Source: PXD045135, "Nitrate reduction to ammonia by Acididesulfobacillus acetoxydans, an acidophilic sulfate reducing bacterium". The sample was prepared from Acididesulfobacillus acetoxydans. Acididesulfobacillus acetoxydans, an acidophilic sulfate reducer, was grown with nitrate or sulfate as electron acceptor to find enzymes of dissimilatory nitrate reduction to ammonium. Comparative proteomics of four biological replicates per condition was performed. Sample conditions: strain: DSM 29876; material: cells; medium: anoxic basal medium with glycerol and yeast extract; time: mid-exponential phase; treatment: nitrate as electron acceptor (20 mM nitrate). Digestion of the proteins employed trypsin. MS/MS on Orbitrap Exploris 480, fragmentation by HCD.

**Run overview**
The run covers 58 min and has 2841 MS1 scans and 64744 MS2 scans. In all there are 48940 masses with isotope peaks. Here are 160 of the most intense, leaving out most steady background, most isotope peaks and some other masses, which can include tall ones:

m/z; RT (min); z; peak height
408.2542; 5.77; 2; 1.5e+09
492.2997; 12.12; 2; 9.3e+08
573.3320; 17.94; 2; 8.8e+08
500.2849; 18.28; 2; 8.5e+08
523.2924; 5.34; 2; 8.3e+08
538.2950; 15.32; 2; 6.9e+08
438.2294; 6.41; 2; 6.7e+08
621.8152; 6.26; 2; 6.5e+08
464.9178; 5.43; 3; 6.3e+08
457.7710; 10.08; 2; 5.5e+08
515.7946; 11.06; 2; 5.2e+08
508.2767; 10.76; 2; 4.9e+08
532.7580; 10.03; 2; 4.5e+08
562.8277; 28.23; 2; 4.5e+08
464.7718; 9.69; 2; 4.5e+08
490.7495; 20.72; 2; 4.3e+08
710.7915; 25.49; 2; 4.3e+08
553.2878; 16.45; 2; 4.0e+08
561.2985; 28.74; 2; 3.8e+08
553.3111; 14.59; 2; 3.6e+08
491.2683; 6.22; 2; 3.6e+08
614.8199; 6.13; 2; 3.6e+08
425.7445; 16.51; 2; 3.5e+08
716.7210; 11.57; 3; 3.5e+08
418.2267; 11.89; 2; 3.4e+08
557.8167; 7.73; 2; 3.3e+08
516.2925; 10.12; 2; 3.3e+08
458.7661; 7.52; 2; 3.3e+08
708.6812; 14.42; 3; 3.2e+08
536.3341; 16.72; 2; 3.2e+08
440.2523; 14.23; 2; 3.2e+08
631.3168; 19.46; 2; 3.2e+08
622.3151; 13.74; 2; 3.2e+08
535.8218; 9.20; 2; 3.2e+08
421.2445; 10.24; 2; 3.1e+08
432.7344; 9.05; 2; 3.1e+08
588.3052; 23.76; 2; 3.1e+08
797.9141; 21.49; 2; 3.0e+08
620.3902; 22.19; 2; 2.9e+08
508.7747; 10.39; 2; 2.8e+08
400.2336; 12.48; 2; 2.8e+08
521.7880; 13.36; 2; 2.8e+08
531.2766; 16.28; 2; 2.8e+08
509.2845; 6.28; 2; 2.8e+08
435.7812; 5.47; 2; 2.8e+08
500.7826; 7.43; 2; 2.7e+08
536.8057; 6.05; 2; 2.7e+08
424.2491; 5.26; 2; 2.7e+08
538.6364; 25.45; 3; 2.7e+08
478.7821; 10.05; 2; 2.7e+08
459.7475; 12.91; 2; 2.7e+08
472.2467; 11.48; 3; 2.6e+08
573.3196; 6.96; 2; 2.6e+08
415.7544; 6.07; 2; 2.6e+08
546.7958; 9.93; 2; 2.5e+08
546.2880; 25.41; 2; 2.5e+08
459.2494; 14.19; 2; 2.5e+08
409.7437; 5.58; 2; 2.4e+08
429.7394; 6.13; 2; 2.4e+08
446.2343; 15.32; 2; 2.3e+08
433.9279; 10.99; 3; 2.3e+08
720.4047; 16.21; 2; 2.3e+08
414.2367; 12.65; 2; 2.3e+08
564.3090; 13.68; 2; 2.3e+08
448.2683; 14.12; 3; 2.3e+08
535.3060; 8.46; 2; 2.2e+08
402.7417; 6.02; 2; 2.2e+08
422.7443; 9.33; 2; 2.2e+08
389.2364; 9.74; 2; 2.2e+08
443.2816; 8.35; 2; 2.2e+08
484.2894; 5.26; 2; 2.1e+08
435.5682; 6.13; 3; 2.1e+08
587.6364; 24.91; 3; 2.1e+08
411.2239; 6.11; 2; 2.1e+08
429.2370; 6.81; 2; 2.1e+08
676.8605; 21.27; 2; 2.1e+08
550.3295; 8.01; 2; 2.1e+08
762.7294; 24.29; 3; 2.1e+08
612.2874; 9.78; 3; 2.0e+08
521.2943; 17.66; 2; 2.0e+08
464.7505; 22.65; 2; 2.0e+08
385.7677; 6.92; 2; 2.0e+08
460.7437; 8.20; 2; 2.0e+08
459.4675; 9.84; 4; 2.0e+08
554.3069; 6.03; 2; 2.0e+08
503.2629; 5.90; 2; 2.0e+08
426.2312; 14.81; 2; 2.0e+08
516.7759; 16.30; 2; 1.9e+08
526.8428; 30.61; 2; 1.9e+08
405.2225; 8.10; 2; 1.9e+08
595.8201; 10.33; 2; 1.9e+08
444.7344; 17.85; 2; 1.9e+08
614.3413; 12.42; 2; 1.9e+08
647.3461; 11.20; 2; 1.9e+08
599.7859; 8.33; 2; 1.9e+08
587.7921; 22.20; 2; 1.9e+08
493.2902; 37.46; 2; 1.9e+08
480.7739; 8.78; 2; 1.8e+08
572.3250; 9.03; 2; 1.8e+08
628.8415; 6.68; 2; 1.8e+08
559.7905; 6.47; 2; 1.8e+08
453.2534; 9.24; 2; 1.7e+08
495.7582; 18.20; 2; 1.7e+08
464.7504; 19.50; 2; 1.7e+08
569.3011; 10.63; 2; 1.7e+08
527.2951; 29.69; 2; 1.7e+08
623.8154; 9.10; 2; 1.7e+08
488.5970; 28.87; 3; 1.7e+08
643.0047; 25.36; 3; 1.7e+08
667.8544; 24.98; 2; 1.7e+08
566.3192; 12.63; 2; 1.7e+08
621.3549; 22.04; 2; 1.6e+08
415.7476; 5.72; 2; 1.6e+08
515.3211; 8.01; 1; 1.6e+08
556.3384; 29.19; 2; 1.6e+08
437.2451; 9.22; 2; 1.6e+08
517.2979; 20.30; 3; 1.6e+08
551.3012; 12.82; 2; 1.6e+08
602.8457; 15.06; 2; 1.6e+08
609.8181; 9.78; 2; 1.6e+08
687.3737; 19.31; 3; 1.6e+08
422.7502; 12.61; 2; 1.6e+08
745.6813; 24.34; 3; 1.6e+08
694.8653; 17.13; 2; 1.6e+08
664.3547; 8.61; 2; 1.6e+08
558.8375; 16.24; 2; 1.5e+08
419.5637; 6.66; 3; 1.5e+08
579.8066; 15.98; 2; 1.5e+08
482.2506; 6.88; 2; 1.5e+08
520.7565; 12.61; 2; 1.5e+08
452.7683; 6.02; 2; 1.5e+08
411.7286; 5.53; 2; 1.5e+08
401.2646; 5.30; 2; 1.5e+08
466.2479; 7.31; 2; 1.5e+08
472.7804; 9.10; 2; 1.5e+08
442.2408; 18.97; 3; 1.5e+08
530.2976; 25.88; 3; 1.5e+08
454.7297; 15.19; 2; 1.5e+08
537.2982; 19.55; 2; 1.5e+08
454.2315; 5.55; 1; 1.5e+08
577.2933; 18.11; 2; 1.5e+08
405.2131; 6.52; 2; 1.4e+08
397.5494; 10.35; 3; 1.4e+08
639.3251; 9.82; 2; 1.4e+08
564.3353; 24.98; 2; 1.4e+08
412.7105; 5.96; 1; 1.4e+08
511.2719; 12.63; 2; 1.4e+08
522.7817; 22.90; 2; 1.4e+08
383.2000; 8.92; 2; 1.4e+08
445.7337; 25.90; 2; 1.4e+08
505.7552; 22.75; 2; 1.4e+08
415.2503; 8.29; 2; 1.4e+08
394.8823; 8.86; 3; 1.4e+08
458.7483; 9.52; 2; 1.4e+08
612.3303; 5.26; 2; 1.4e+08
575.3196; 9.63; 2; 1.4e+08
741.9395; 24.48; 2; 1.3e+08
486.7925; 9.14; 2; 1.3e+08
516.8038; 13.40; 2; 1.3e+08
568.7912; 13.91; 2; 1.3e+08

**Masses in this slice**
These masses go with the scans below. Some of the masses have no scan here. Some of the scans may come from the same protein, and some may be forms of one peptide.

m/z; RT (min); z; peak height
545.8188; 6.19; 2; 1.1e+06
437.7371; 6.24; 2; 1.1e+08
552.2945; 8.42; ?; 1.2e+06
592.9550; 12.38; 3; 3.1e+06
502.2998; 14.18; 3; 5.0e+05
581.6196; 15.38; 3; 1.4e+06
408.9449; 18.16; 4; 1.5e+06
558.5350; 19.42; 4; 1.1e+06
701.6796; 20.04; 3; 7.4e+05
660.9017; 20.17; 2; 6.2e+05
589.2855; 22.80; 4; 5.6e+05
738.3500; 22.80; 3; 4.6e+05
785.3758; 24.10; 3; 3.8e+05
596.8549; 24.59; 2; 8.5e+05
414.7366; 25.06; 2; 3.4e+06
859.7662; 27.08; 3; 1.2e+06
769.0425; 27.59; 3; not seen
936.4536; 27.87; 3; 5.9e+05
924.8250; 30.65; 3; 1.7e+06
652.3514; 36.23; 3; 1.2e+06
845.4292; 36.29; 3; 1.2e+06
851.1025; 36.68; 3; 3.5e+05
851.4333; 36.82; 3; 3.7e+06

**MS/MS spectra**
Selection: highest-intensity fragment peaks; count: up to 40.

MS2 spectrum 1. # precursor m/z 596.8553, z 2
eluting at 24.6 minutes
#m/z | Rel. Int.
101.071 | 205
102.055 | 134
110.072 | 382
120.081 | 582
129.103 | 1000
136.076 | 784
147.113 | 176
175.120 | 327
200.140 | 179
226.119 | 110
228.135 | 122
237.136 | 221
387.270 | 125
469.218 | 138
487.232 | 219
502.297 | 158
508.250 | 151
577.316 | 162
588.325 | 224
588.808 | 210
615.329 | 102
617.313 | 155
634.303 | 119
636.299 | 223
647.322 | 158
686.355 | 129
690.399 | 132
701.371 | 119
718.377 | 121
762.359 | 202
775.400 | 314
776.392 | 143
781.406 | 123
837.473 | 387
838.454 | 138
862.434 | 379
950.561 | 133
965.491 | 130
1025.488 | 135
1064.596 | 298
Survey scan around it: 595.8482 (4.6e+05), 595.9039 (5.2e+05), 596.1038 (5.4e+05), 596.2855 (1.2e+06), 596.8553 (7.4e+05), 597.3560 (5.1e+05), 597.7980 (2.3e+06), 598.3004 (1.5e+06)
Peptide call: KNIFISLTEK
Reliability: very strong, 99%
Protein: Aldehyde dehydrogenase B (DEACI_0771, A0A8S0WW96)
Explained peaks:
129.103: y1-H2O
120.081: F immonium
837.473: y7
1064.596: y9
147.113: y1
577.316: y5
102.055: E immonium
950.561: y8
690.399: y6
226.119: b2-NH3
Probable co-eluting peptide: HVYSFQYSGTDDLVR, charge 3, m/z 596.28; its peaks: y1 175.120, b2 237.136, y3 387.270, b4 487.232, y4 502.297, y6 718.377, b6 762.359, y7 775.400, y9 1025.488

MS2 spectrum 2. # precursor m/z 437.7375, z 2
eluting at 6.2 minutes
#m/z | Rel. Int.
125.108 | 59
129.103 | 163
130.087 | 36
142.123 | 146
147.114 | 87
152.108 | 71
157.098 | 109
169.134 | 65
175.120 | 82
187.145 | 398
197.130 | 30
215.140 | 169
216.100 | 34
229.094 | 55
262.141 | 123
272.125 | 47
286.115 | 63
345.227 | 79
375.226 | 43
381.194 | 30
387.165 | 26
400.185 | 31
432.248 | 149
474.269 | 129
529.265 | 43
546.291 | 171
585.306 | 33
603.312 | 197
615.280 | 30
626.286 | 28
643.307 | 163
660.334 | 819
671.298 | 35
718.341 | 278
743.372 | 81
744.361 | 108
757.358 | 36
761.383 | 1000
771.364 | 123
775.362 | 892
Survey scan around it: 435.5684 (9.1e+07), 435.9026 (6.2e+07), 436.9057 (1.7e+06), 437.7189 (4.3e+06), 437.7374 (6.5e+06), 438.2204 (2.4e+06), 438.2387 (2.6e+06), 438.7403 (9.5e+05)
Peptide call: LTNNGLDK
Reliability: very strong, 99%
Protein: Aldehyde dehydrogenase B (DEACI_0771, A0A8S0WW96)
Explained peaks:
761.383: y7
660.334: y6
187.145: a2
546.291: y5
215.140: b2
643.307: y6-NH3
129.103: y1-H2O
432.248: y4
262.141: y2
744.361: y7-NH3
147.114: y1
743.372: y7-H2O
286.115: internal NNG
229.094: internal NN
375.226: y3
529.265: y5-NH3
130.087: y1-NH3
216.100: internal TN
400.185: internal NGLD
197.130: b2-H2O
381.194: y7²⁺
387.165: internal TNNG
Probable co-eluting peptide: VGDEEAVR, charge 2, m/z 437.72; its peaks: b2 157.098, y1 175.120, b3 272.125, y3 345.227, y4 474.269, y5 603.312, y6 718.341, y7 775.362

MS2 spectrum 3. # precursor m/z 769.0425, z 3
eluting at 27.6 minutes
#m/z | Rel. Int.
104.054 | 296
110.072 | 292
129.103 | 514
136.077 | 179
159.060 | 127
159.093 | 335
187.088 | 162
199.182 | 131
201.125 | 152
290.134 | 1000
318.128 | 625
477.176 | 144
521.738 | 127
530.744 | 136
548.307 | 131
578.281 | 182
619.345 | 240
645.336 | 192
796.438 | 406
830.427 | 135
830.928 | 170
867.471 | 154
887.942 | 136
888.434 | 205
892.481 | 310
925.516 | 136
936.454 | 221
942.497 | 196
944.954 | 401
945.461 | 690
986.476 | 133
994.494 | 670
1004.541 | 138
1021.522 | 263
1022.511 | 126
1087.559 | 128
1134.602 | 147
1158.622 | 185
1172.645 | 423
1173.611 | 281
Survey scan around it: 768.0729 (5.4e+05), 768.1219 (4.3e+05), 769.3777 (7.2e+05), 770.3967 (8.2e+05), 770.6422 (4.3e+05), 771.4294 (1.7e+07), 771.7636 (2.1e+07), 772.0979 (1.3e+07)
Peptide call: MWVNDYN[Ammonia-loss]NLPAHAPFGGYKK
Reliability: very weak, 20%
Lower-ranked matches: MWVNDYNN[Ammonia-loss]LPAHAPFGGYKK [very weak, 20%]; other [weak, 60%]
These differ only in where the modification sits.
Protein: Aldehyde dehydrogenase B (DEACI_0771, A0A8S0WW96), if the peptide is right
Explained peaks (top candidate):
290.134: a2
945.461: y17²⁺ isotope
994.494: y18²⁺
318.128: b2
129.103: y1-H2O
1172.645: y11
796.438: y7
944.954: y17²⁺
159.093: W immonium
104.054: M immonium
110.072: H immonium
936.454: y17-NH3²⁺
136.077: Y immonium
830.928: y15²⁺ isotope
867.471: y8
1004.541: y9
887.942: y16²⁺
830.427: y15²⁺

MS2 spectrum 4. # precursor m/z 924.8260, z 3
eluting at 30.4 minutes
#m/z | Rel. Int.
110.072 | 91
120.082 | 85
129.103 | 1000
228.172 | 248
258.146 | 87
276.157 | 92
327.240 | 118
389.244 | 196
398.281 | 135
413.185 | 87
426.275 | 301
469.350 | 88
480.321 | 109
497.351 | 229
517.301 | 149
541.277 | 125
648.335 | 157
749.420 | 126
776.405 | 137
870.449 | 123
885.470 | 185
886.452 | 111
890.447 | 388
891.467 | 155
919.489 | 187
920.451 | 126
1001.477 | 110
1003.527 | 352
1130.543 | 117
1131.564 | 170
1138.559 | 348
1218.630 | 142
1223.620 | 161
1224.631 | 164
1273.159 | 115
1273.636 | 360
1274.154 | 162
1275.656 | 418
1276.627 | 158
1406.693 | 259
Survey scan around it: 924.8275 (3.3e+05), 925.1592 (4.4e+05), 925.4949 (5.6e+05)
Peptide call: VKVGLPWEKDTLMGSQINQMQLEK
Reliability: very strong, 99%
Protein: Aldehyde dehydrogenase B (DEACI_0771, A0A8S0WW96)
Explained peaks:
129.103: y1-H2O
1275.656: y11
890.447: y7
1003.527: y8
1138.559: y19²⁺
1406.693: y12
228.172: b2
497.351: b5
389.244: y3
885.470: b16²⁺
1131.564: y9
1223.620: y21²⁺
648.335: y5
517.301: y4
1218.630: y10
776.405: y6
398.281: internal KVGL
749.420: b13²⁺
541.277: internal PWEK
327.240: b3
1273.159: y22²⁺
480.321: b5-NH3
276.157: y2
469.350: a5
413.185: internal PWE
258.146: y2-H2O

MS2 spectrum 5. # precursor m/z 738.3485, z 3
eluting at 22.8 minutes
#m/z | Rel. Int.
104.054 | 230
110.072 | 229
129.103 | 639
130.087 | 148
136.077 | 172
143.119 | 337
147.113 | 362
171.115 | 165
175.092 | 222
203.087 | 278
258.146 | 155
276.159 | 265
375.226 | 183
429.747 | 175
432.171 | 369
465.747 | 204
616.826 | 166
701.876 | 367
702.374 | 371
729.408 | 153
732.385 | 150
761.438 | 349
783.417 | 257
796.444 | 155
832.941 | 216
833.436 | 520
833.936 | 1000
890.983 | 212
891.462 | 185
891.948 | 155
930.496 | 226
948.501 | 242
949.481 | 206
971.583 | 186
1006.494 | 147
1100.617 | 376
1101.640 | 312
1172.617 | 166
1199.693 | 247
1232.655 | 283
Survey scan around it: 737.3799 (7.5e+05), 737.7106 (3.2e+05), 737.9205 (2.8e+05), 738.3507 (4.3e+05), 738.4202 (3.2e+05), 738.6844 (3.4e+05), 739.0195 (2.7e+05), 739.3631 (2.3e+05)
Peptide call: MANDSEYGLGGAVW[Oxidation]TKDINR
Reliability: very weak, 35%
Lower-ranked matches: other [moderate, 65%]
Protein: Aldehyde dehydrogenase B (DEACI_0771, A0A8S0WW96), if the peptide is right
Explained peaks:
702.374: y13²⁺ isotope
701.876: y13²⁺
1232.655: y11
203.087: b2
783.417: y14²⁺
948.501: y7
104.054: M immonium
930.496: y7-H2O
175.092: a2
465.747: y7-H2O²⁺
891.462: y16²⁺
136.077: Y immonium
616.826: y11²⁺

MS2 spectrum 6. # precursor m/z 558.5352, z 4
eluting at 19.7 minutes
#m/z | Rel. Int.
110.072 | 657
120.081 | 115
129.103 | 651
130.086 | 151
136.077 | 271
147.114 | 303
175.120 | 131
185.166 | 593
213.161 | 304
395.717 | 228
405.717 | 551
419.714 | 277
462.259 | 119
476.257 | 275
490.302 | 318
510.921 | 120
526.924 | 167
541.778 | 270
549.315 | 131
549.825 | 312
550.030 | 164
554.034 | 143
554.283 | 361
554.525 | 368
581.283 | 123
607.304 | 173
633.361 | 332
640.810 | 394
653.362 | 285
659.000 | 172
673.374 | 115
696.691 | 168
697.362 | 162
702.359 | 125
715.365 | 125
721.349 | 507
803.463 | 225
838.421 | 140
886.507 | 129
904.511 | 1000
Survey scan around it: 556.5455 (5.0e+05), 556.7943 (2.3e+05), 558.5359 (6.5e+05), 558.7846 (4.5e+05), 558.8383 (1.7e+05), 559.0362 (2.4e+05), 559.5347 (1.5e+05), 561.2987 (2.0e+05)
Peptide call: SGIGRETHLMMLDHYSQKK
Reliability: very strong, 99%
Protein: Aldehyde dehydrogenase B (DEACI_0771, A0A8S0WW96)
Explained peaks:
110.072: H immonium
129.103: y1-H2O
721.349: b13²⁺
640.810: y10²⁺
554.283: p-NH3⁴⁺
490.302: y4
147.114: y1
653.362: y5
419.714: b8²⁺
476.257: b9²⁺
136.077: Y immonium
541.778: b10²⁺
395.717: y6²⁺
607.304: b11²⁺
526.924: b14³⁺
697.362: y11²⁺
130.086: y1-NH3
554.034: p-H2O⁴⁺
838.421: b8
715.365: y18³⁺
581.283: b15³⁺
510.921: y12³⁺

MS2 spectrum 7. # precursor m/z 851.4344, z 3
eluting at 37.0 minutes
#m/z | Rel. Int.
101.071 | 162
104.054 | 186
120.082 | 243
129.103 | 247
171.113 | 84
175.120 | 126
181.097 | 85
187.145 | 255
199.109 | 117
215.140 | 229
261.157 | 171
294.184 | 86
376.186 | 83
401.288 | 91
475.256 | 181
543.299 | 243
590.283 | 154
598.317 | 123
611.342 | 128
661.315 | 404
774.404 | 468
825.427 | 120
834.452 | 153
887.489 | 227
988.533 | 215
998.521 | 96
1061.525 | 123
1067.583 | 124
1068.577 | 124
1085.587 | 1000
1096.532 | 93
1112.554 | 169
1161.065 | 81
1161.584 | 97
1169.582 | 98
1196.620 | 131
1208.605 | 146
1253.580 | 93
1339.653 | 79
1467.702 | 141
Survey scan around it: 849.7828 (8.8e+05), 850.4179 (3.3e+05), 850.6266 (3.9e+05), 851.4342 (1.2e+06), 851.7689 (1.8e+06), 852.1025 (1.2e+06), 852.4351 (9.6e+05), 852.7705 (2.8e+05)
Peptide call: LTNN[Deamidated]GLDKGFFMQPTILADVDNK
Reliability: strong, 90%
Protein: Aldehyde dehydrogenase B (DEACI_0771, A0A8S0WW96)
Explained peaks:
1085.587: y10
774.404: y7
661.315: y6
187.145: a2
129.103: y1-H2O
120.082: F immonium
543.299: y10²⁺
215.140: b2
887.489: y8
988.533: y9
104.054: M immonium
475.256: y4
261.157: y2
1112.554: y20²⁺
101.071: Q immonium
590.283: y5
1208.605: b11
1467.702: b13
1196.620: y11-NH3
611.342: internal PTILAD
1068.577: y10-H2O isotope
1067.583: y10-H2O
1061.525: b10
598.317: y11-H2O²⁺
199.109: internal PT
1169.582: y21²⁺
181.097: internal PT-H2O
171.113: internal GL
376.186: y3
1161.065: y21-NH3²⁺
1339.653: b12

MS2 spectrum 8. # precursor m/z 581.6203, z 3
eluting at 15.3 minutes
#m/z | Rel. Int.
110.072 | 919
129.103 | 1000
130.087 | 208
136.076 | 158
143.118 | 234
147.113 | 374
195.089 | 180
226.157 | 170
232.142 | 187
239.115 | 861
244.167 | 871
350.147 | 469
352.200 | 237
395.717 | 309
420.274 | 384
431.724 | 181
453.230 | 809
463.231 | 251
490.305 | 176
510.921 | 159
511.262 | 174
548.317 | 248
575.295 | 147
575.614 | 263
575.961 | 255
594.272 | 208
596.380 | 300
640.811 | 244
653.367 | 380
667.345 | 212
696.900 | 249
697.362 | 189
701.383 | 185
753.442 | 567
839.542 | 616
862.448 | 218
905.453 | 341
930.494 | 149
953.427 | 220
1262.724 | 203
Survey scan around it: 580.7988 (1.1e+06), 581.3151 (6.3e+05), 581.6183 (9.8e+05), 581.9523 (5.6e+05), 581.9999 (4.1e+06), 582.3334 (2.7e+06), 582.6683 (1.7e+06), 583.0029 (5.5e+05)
Relative to scan 6, this peptide measures about 488.27 Da lighter. Shared peaks include that scan's y1, y4, y5, y6²⁺, y10²⁺ and y11²⁺. Shifted by that mass: scan 6's b8 to 350.147 (b3 here).
Peptide call: [Glu->pyro-Glu]-ETHLMMLDHYSQKK
Reliability: moderate, 65%
Lower-ranked matches: other [very weak, 35%]
Protein: Aldehyde dehydrogenase B (DEACI_0771, A0A8S0WW96), if the peptide is right
Explained peaks:
129.103: y1-H2O
110.072: H immonium
239.115: internal TH
453.230: y7²⁺
350.147: b3
653.367: y5
147.113: y1
905.453: y7
395.717: y6²⁺
575.614: p-H2O³⁺
463.231: b4
640.811: y10²⁺
352.200: internal THL
953.427: b8
594.272: b5
130.087: y1-NH3
697.362: y11²⁺
490.305: y4
136.076: Y immonium
575.295: y9²⁺

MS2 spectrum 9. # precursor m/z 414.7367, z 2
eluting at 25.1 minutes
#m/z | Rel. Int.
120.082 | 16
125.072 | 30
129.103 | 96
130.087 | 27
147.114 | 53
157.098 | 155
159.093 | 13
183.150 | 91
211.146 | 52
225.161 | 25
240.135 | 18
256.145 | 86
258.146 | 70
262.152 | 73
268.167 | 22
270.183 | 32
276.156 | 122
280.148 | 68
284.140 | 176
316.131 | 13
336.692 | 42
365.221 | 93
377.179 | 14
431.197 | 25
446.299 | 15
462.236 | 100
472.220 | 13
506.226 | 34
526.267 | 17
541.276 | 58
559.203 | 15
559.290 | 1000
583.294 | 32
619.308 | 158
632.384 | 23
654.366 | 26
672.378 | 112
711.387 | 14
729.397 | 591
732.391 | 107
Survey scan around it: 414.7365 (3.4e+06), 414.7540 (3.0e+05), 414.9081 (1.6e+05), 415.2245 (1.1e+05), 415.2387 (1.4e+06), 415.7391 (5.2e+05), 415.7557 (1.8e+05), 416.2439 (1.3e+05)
Peptide call: VGLPWEK
Reliability: very strong, 99%
Protein: Aldehyde dehydrogenase B (DEACI_0771, A0A8S0WW96)
Explained peaks:
559.290: y4
729.397: y6
284.140: internal PW
157.098: b2
276.156: y2
672.378: y5
462.236: y3
129.103: a2
183.150: internal LP-CO
256.145: internal PW-CO
258.146: y2-H2O
280.148: y4²⁺
541.276: y4-H2O
147.114: y1
211.146: internal LP
336.692: y5²⁺
270.183: b3
130.087: y1-NH3
654.366: y5-H2O
268.167: internal GLP
526.267: internal LPWE
711.387: y6-H2O
159.093: W immonium
316.131: internal WE

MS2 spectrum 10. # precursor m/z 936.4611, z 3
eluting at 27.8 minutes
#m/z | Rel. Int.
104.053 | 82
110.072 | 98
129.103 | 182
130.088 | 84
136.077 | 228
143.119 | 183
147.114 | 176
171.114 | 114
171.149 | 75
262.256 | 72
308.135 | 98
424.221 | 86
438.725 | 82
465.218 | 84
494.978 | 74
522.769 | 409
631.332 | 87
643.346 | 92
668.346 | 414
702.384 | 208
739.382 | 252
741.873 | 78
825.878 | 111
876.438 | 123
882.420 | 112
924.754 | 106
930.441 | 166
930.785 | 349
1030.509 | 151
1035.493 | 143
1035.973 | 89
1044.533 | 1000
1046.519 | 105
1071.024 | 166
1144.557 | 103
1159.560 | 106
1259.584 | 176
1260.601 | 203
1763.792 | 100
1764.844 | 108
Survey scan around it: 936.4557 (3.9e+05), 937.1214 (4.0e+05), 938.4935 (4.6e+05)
Peptide call: AVETGRMWVNDYNNLPAHAPFGGYK
Reliability: strong, 90%
Protein: Aldehyde dehydrogenase B (DEACI_0771, A0A8S0WW96)
Explained peaks:
1044.533: y10
668.346: y6
522.769: y10²⁺
930.785: p-NH3³⁺
739.382: y7
136.077: Y immonium
143.119: a2
129.103: y1-H2O
1259.584: b11
147.114: y1
930.441: p-H2O³⁺
1030.509: b9
876.438: y8
171.114: b2
882.420: b15²⁺
825.878: b14²⁺
1144.557: b10
110.072: H immonium
424.221: y4
130.088: y1-NH3
438.725: y8²⁺
104.053: M immonium

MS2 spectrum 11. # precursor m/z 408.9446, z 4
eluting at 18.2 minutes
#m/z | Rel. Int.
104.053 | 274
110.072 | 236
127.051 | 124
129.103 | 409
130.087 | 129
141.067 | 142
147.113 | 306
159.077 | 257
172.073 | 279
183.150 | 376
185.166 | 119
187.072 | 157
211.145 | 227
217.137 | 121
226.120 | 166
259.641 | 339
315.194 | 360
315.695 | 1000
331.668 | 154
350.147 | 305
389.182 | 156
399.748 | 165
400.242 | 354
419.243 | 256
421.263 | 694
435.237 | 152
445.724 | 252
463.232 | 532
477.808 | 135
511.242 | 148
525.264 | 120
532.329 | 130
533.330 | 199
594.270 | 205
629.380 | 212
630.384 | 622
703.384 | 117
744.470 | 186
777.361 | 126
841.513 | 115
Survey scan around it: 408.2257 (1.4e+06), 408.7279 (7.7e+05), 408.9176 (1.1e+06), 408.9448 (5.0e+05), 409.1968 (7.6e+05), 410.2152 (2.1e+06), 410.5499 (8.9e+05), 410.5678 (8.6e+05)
Peptide call: ETHLMMLDHYSQK
Reliability: very strong, 99%
Protein: Aldehyde dehydrogenase B (DEACI_0771, A0A8S0WW96)
Explained peaks:
463.232: b4-H2O
129.103: y1-H2O
147.113: y1
350.147: b3-H2O
104.053: M immonium
445.724: y7²⁺
110.072: H immonium
594.270: b5-H2O
389.182: y6²⁺
331.668: y5²⁺
511.242: y8²⁺
130.087: y1-NH3
777.361: y6
525.264: y4

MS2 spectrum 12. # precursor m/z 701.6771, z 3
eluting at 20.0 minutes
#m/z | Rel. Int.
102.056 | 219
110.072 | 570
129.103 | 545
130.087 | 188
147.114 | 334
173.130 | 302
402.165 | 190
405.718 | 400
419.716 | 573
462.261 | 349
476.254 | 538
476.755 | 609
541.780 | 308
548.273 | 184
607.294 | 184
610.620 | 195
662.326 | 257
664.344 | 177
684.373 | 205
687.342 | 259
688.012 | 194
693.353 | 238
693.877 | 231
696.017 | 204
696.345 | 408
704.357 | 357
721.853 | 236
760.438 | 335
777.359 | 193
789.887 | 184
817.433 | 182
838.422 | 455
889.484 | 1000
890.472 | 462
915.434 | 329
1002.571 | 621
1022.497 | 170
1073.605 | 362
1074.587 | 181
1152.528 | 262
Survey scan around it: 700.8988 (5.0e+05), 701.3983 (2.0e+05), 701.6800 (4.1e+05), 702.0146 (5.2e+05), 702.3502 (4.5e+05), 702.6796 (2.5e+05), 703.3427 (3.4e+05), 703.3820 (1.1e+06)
Compared with scan 6, this peptide measures about 128.10 Da lighter. The peaks in common include that scan's b8, b8²⁺, b9²⁺, b10²⁺, b11²⁺ and y1.
Peptide call: SGIGRETHLMMLDHYSQK
Reliability: strong, 90%
Protein: Aldehyde dehydrogenase B (DEACI_0771, A0A8S0WW96)
Explained peaks:
476.755: b9²⁺ isotope
419.716: b8²⁺
110.072: H immonium
129.103: y1-H2O
476.254: b9²⁺
838.422: b8
147.114: y1
541.780: b10²⁺
1152.528: y9
662.326: y5
102.056: E immonium
777.359: y6
130.087: y1-NH3
789.887: b14²⁺
607.294: b11²⁺
Probable co-eluting peptide: GGSEAIESNIALSR, charge 2, m/z 702.36; its peaks: b5 402.165, y7 760.438, y8 889.484, y9 1002.571, y10 1073.605

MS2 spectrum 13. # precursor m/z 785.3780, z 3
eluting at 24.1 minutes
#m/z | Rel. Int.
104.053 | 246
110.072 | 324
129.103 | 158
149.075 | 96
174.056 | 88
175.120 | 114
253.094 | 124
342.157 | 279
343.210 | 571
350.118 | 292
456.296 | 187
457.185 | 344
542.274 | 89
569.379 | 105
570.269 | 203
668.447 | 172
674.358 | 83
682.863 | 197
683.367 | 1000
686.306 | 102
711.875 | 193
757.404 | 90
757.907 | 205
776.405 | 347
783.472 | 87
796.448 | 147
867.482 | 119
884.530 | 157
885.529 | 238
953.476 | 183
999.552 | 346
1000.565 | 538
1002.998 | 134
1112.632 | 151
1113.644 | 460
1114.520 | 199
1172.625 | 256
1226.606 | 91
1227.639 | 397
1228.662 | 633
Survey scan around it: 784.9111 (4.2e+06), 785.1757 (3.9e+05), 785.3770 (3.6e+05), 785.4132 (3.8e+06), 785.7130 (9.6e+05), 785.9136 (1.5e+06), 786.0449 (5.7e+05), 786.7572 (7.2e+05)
Peptide call: M[Oxidation]W[Oxidation]VNDYNNLPAHAPFGGYKK
Reliability: weak, 40%
Lower-ranked matches: other [weak, 60%]
Protein: Aldehyde dehydrogenase B (DEACI_0771, A0A8S0WW96), if the peptide is right
Explained peaks:
110.072: H immonium
350.118: b2
1172.625: y11
104.053: M immonium
953.476: y17²⁺
129.103: y1-H2O
796.448: y7
1002.998: y18²⁺
867.482: y8
757.404: y14²⁺

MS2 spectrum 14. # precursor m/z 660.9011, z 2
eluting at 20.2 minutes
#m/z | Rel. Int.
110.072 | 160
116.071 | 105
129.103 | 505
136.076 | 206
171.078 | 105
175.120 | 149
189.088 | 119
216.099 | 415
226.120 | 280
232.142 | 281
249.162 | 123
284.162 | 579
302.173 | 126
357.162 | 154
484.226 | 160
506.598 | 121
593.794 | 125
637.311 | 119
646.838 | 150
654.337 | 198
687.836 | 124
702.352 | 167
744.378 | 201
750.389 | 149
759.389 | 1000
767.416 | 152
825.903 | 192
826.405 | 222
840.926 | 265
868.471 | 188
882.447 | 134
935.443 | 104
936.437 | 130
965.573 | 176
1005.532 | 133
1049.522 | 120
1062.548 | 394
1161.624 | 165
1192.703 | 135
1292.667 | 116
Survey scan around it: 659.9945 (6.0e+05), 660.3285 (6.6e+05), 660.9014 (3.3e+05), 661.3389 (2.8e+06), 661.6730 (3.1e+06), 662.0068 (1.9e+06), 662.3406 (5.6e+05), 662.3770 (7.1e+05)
Peptide call: KNIFISLTEKK
Reliability: weak, 60%
Lower-ranked matches: other [weak, 40%]
Protein: Aldehyde dehydrogenase B (DEACI_0771, A0A8S0WW96), if the peptide is right
Explained peaks:
129.103: y1-H2O
226.120: b2-NH3
965.573: y8
1192.703: y10
Probable co-eluting peptide: STIYPQMVGHTIAVHDGR, charge 3, m/z 661.34; its peaks: y1 175.120, b2 189.088, y2 232.142, b3 302.173, y4 484.226, y7 767.416, y10 1062.548

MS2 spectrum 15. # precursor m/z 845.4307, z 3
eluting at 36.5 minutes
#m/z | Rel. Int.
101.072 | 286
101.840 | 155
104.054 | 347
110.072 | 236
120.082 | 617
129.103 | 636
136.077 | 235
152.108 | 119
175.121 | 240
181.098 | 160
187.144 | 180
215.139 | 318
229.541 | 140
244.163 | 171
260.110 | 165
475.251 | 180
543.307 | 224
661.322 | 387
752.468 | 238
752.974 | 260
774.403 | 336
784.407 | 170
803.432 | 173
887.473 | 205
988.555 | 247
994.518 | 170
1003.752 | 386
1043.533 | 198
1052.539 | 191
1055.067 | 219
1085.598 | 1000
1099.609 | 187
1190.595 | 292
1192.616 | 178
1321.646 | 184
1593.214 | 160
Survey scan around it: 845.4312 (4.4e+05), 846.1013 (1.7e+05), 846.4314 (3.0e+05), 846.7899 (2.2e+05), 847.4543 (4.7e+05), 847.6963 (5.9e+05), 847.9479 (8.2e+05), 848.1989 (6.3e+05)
Peptide call: LTN[Ammonia-loss]NGLDKGFFMQPTILADVDNK
Reliability: very weak, 20%
Lower-ranked matches: LTNN[Ammonia-loss]GLDKGFFMQPTILADVDNK [very weak, 20%]; other [weak, 60%]
These differ only in where the modification sits.
Protein: Aldehyde dehydrogenase B (DEACI_0771, A0A8S0WW96), if the peptide is right
Explained peaks (top candidate):
1085.598: y10
129.103: y1-H2O
120.082: F immonium
661.322: y6
104.054: M immonium
774.403: y7
215.139: b2
1190.595: b11
101.072: Q immonium
988.555: y9
543.307: y10²⁺
1055.067: y19²⁺
887.473: y8
1043.533: b10
1321.646: b12
475.251: y4
187.144: a2
260.110: internal MQ

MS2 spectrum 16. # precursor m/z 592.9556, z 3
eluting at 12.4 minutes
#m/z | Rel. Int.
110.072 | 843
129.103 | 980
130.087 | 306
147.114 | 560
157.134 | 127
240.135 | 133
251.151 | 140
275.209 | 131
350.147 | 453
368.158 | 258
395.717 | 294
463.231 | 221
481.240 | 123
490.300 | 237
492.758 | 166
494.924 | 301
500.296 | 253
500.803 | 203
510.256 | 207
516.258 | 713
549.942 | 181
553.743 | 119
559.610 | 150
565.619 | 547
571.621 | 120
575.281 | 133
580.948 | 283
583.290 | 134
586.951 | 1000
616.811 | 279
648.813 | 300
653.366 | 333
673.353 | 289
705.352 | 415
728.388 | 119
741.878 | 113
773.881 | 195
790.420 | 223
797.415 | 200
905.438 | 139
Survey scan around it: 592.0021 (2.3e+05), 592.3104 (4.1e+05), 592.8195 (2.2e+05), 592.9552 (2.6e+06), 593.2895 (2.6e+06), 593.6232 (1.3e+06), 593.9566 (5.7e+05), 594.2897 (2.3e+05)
Relative to scan 6, this peptide measures about 454.27 Da lighter. Recurring here: scan 6's y1, y4, y5 and y6²⁺.
Peptide call: ETHLMM[Oxidation]LDHYSQKK
Reliability: strong, 90%
Lower-ranked matches: ETHLM[Oxidation]MLDHYSQKK [very weak, 5%]
These differ only in where the modification sits.
Protein: Aldehyde dehydrogenase B (DEACI_0771, A0A8S0WW96)
Explained peaks (top candidate):
586.951: p-H2O³⁺
129.103: y1-H2O
110.072: H immonium
516.258: y12³⁺
147.114: y1
350.147: b3-H2O
705.352: y11²⁺
653.366: y5
130.087: y1-NH3
648.813: y10²⁺
395.717: y6²⁺
673.353: y11-CH4SO²⁺
616.811: y10-CH4SO²⁺
368.158: b3
490.300: y4
790.420: y6
463.231: b4-H2O
773.881: y12²⁺
549.942: y13³⁺
251.151: internal HL
583.290: y9²⁺
275.209: y2
481.240: b4
571.621: p-CH4SO³⁺
553.743: b9-H2O²⁺
741.878: y12-CH4SO²⁺

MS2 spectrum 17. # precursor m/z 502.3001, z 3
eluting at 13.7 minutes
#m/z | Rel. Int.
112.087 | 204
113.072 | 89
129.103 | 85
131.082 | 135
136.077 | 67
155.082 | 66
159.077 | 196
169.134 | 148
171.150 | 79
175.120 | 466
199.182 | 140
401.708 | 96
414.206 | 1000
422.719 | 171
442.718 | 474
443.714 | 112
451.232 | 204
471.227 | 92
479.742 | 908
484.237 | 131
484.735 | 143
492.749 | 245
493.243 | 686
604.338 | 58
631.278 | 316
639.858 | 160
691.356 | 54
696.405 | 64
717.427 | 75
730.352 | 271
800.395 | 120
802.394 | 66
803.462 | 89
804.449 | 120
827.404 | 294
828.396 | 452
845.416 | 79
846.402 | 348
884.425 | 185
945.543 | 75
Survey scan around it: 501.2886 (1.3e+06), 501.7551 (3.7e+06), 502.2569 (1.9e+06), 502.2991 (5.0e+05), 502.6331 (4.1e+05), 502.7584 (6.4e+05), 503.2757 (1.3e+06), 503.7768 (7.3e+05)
Peptide call: ILAYVEVGKKEGAK
Reliability: strong, 90%
Protein: Aldehyde dehydrogenase B (DEACI_0771, A0A8S0WW96)
Explained peaks:
639.858: y12²⁺
199.182: a2
129.103: y1-H2O
945.543: y9
717.427: y7
136.077: Y immonium
696.405: y13²⁺
604.338: y11²⁺

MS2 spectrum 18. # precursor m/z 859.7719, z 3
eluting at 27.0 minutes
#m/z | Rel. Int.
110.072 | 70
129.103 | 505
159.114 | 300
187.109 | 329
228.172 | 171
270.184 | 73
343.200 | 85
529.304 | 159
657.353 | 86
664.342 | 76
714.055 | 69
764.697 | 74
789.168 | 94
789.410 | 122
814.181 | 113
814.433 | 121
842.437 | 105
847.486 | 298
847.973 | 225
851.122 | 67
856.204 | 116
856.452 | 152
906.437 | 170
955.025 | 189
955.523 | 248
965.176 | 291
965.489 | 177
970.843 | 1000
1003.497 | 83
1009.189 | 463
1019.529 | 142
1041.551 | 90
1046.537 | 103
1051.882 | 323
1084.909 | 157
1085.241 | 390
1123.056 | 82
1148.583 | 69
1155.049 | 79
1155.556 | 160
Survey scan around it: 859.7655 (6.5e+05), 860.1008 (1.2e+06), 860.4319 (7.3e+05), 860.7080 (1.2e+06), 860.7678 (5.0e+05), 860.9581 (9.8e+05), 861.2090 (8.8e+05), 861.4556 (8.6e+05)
Peptide call: VGLPWEKDTLM[Oxidation]GSQINQM[Oxidation]QLEK
Reliability: weak, 60%
Lower-ranked matches: other [weak, 40%]
Protein: Aldehyde dehydrogenase B (DEACI_0771, A0A8S0WW96), if the peptide is right
Explained peaks:
129.103: a2
955.523: y8-CH4SO
906.437: y7
1019.529: y8
842.437: y7-CH4SO
664.342: y5
270.184: b3

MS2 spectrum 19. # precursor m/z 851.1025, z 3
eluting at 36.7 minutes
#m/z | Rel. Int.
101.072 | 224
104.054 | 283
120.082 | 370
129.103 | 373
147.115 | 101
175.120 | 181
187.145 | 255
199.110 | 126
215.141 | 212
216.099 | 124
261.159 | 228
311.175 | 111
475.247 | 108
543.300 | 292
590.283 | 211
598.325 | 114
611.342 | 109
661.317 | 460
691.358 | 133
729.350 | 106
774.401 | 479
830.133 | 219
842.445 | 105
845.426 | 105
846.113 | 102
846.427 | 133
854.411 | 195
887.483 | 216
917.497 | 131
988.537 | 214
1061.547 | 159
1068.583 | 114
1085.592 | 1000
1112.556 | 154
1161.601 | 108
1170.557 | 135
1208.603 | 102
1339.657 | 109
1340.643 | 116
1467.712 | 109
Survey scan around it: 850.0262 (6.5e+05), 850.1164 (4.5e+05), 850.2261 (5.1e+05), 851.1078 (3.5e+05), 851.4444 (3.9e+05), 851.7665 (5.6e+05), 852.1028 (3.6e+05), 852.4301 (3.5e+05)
Compared with scan 7, this peptide measures about 1.00 Da lighter. The peaks in common include scan 7's y4, y5, y6, y7, y8, y9, y10 and y10²⁺.
Peptide call: LTNNGLDKGFFMQPTILADVDNK
Reliability: strong, 90%
Protein: Aldehyde dehydrogenase B (DEACI_0771, A0A8S0WW96)
Explained peaks:
1085.592: y10
774.401: y7
661.317: y6
129.103: y1-H2O
120.082: F immonium
543.300: y10²⁺
104.054: M immonium
187.145: a2
261.159: y2
101.072: Q immonium
887.483: y8
988.537: y9
215.141: b2
590.283: y5
199.110: internal PT
216.099: internal TN
598.325: y11-H2O²⁺
1068.583: y10-NH3
311.175: b3-H2O
611.342: internal PTILAD
475.247: y4
845.426: p-NH3³⁺
147.115: y1

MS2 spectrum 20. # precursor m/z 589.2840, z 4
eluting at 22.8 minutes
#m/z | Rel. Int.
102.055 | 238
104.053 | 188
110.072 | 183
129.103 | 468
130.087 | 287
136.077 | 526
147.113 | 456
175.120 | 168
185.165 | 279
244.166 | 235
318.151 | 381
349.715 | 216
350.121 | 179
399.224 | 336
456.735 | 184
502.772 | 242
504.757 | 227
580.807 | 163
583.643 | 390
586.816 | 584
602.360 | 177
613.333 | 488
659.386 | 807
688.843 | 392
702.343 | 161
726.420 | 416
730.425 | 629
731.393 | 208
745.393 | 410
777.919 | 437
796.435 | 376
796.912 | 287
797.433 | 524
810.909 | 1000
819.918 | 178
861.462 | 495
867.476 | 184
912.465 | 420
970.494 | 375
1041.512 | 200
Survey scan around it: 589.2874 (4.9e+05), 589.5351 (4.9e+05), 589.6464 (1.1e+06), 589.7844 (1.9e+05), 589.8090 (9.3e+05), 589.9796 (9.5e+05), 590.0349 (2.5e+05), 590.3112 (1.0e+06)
Peptide call: MW[Dioxidation]VNDYNNLPAHAPFGGYKK
Reliability: very weak, 35%
Lower-ranked matches: other [moderate, 65%]
Protein: Aldehyde dehydrogenase B (DEACI_0771, A0A8S0WW96), if the peptide is right
Explained peaks:
586.816: y11²⁺
136.077: Y immonium
129.103: y1-H2O
147.113: y1
796.435: y7
130.087: y1-NH3
502.772: y9²⁺
104.053: M immonium
867.476: y8
110.072: H immonium
350.121: b2

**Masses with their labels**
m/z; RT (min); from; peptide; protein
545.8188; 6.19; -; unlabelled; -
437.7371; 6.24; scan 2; LTNNGLDK; Aldehyde dehydrogenase B (A0A8S0WW96)
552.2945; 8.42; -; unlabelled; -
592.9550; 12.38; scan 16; ETHLMM[Oxidation]LDHYSQKK (site uncertain); Aldehyde dehydrogenase B (A0A8S0WW96)
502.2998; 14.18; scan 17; ILAYVEVGKKEGAK; Aldehyde dehydrogenase B (A0A8S0WW96)
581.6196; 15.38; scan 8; [Glu->pyro-Glu]-ETHLMMLDHYSQKK (uncertain); Aldehyde dehydrogenase B (A0A8S0WW96), if the peptide is right
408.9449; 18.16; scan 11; ETHLMMLDHYSQK; Aldehyde dehydrogenase B (A0A8S0WW96)
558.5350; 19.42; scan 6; SGIGRETHLMMLDHYSQKK; Aldehyde dehydrogenase B (A0A8S0WW96)
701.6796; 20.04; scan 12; SGIGRETHLMMLDHYSQK; Aldehyde dehydrogenase B (A0A8S0WW96)
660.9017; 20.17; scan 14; KNIFISLTEKK (uncertain); Aldehyde dehydrogenase B (A0A8S0WW96), if the peptide is right
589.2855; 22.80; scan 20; MW[Dioxidation]VNDYNNLPAHAPFGGYKK (only a guess); Aldehyde dehydrogenase B (A0A8S0WW96), if the peptide is right
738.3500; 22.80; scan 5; MANDSEYGLGGAVW[Oxidation]TKDINR (only a guess); Aldehyde dehydrogenase B (A0A8S0WW96), if the peptide is right
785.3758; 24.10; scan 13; M[Oxidation]W[Oxidation]VNDYNNLPAHAPFGGYKK (only a guess); Aldehyde dehydrogenase B (A0A8S0WW96), if the peptide is right
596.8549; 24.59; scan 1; KNIFISLTEK; Aldehyde dehydrogenase B (A0A8S0WW96)
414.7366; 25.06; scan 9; VGLPWEK; Aldehyde dehydrogenase B (A0A8S0WW96)
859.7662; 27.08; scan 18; VGLPWEKDTLM[Oxidation]GSQINQM[Oxidation]QLEK (uncertain); Aldehyde dehydrogenase B (A0A8S0WW96), if the peptide is right
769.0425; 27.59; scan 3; MWVNDYN[Ammonia-loss]NLPAHAPFGGYKK (only a guess); Aldehyde dehydrogenase B (A0A8S0WW96), if the peptide is right
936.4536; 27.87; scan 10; AVETGRMWVNDYNNLPAHAPFGGYK; Aldehyde dehydrogenase B (A0A8S0WW96)
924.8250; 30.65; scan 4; VKVGLPWEKDTLMGSQINQMQLEK; Aldehyde dehydrogenase B (A0A8S0WW96)
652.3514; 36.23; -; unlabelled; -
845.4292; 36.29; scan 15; LTN[Ammonia-loss]NGLDKGFFMQPTILADVDNK (only a guess); Aldehyde dehydrogenase B (A0A8S0WW96), if the peptide is right
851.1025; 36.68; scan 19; LTNNGLDKGFFMQPTILADVDNK; Aldehyde dehydrogenase B (A0A8S0WW96)
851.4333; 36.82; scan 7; LTNN[Deamidated]GLDKGFFMQPTILADVDNK; Aldehyde dehydrogenase B (A0A8S0WW96)

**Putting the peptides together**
- Scans 1, 2, 4, 6, 7, 9, 10, 11, 12, 16, 17 and 19: 11 peptides of Aldehyde dehydrogenase B (DEACI_0771, A0A8S0WW96). These scans cover residues 313-350, 358-380, 433-457 and 459-486 of its 491 residues. Scans 3, 5, 8, 13, 14, 15, 18 and 20 may belong here too.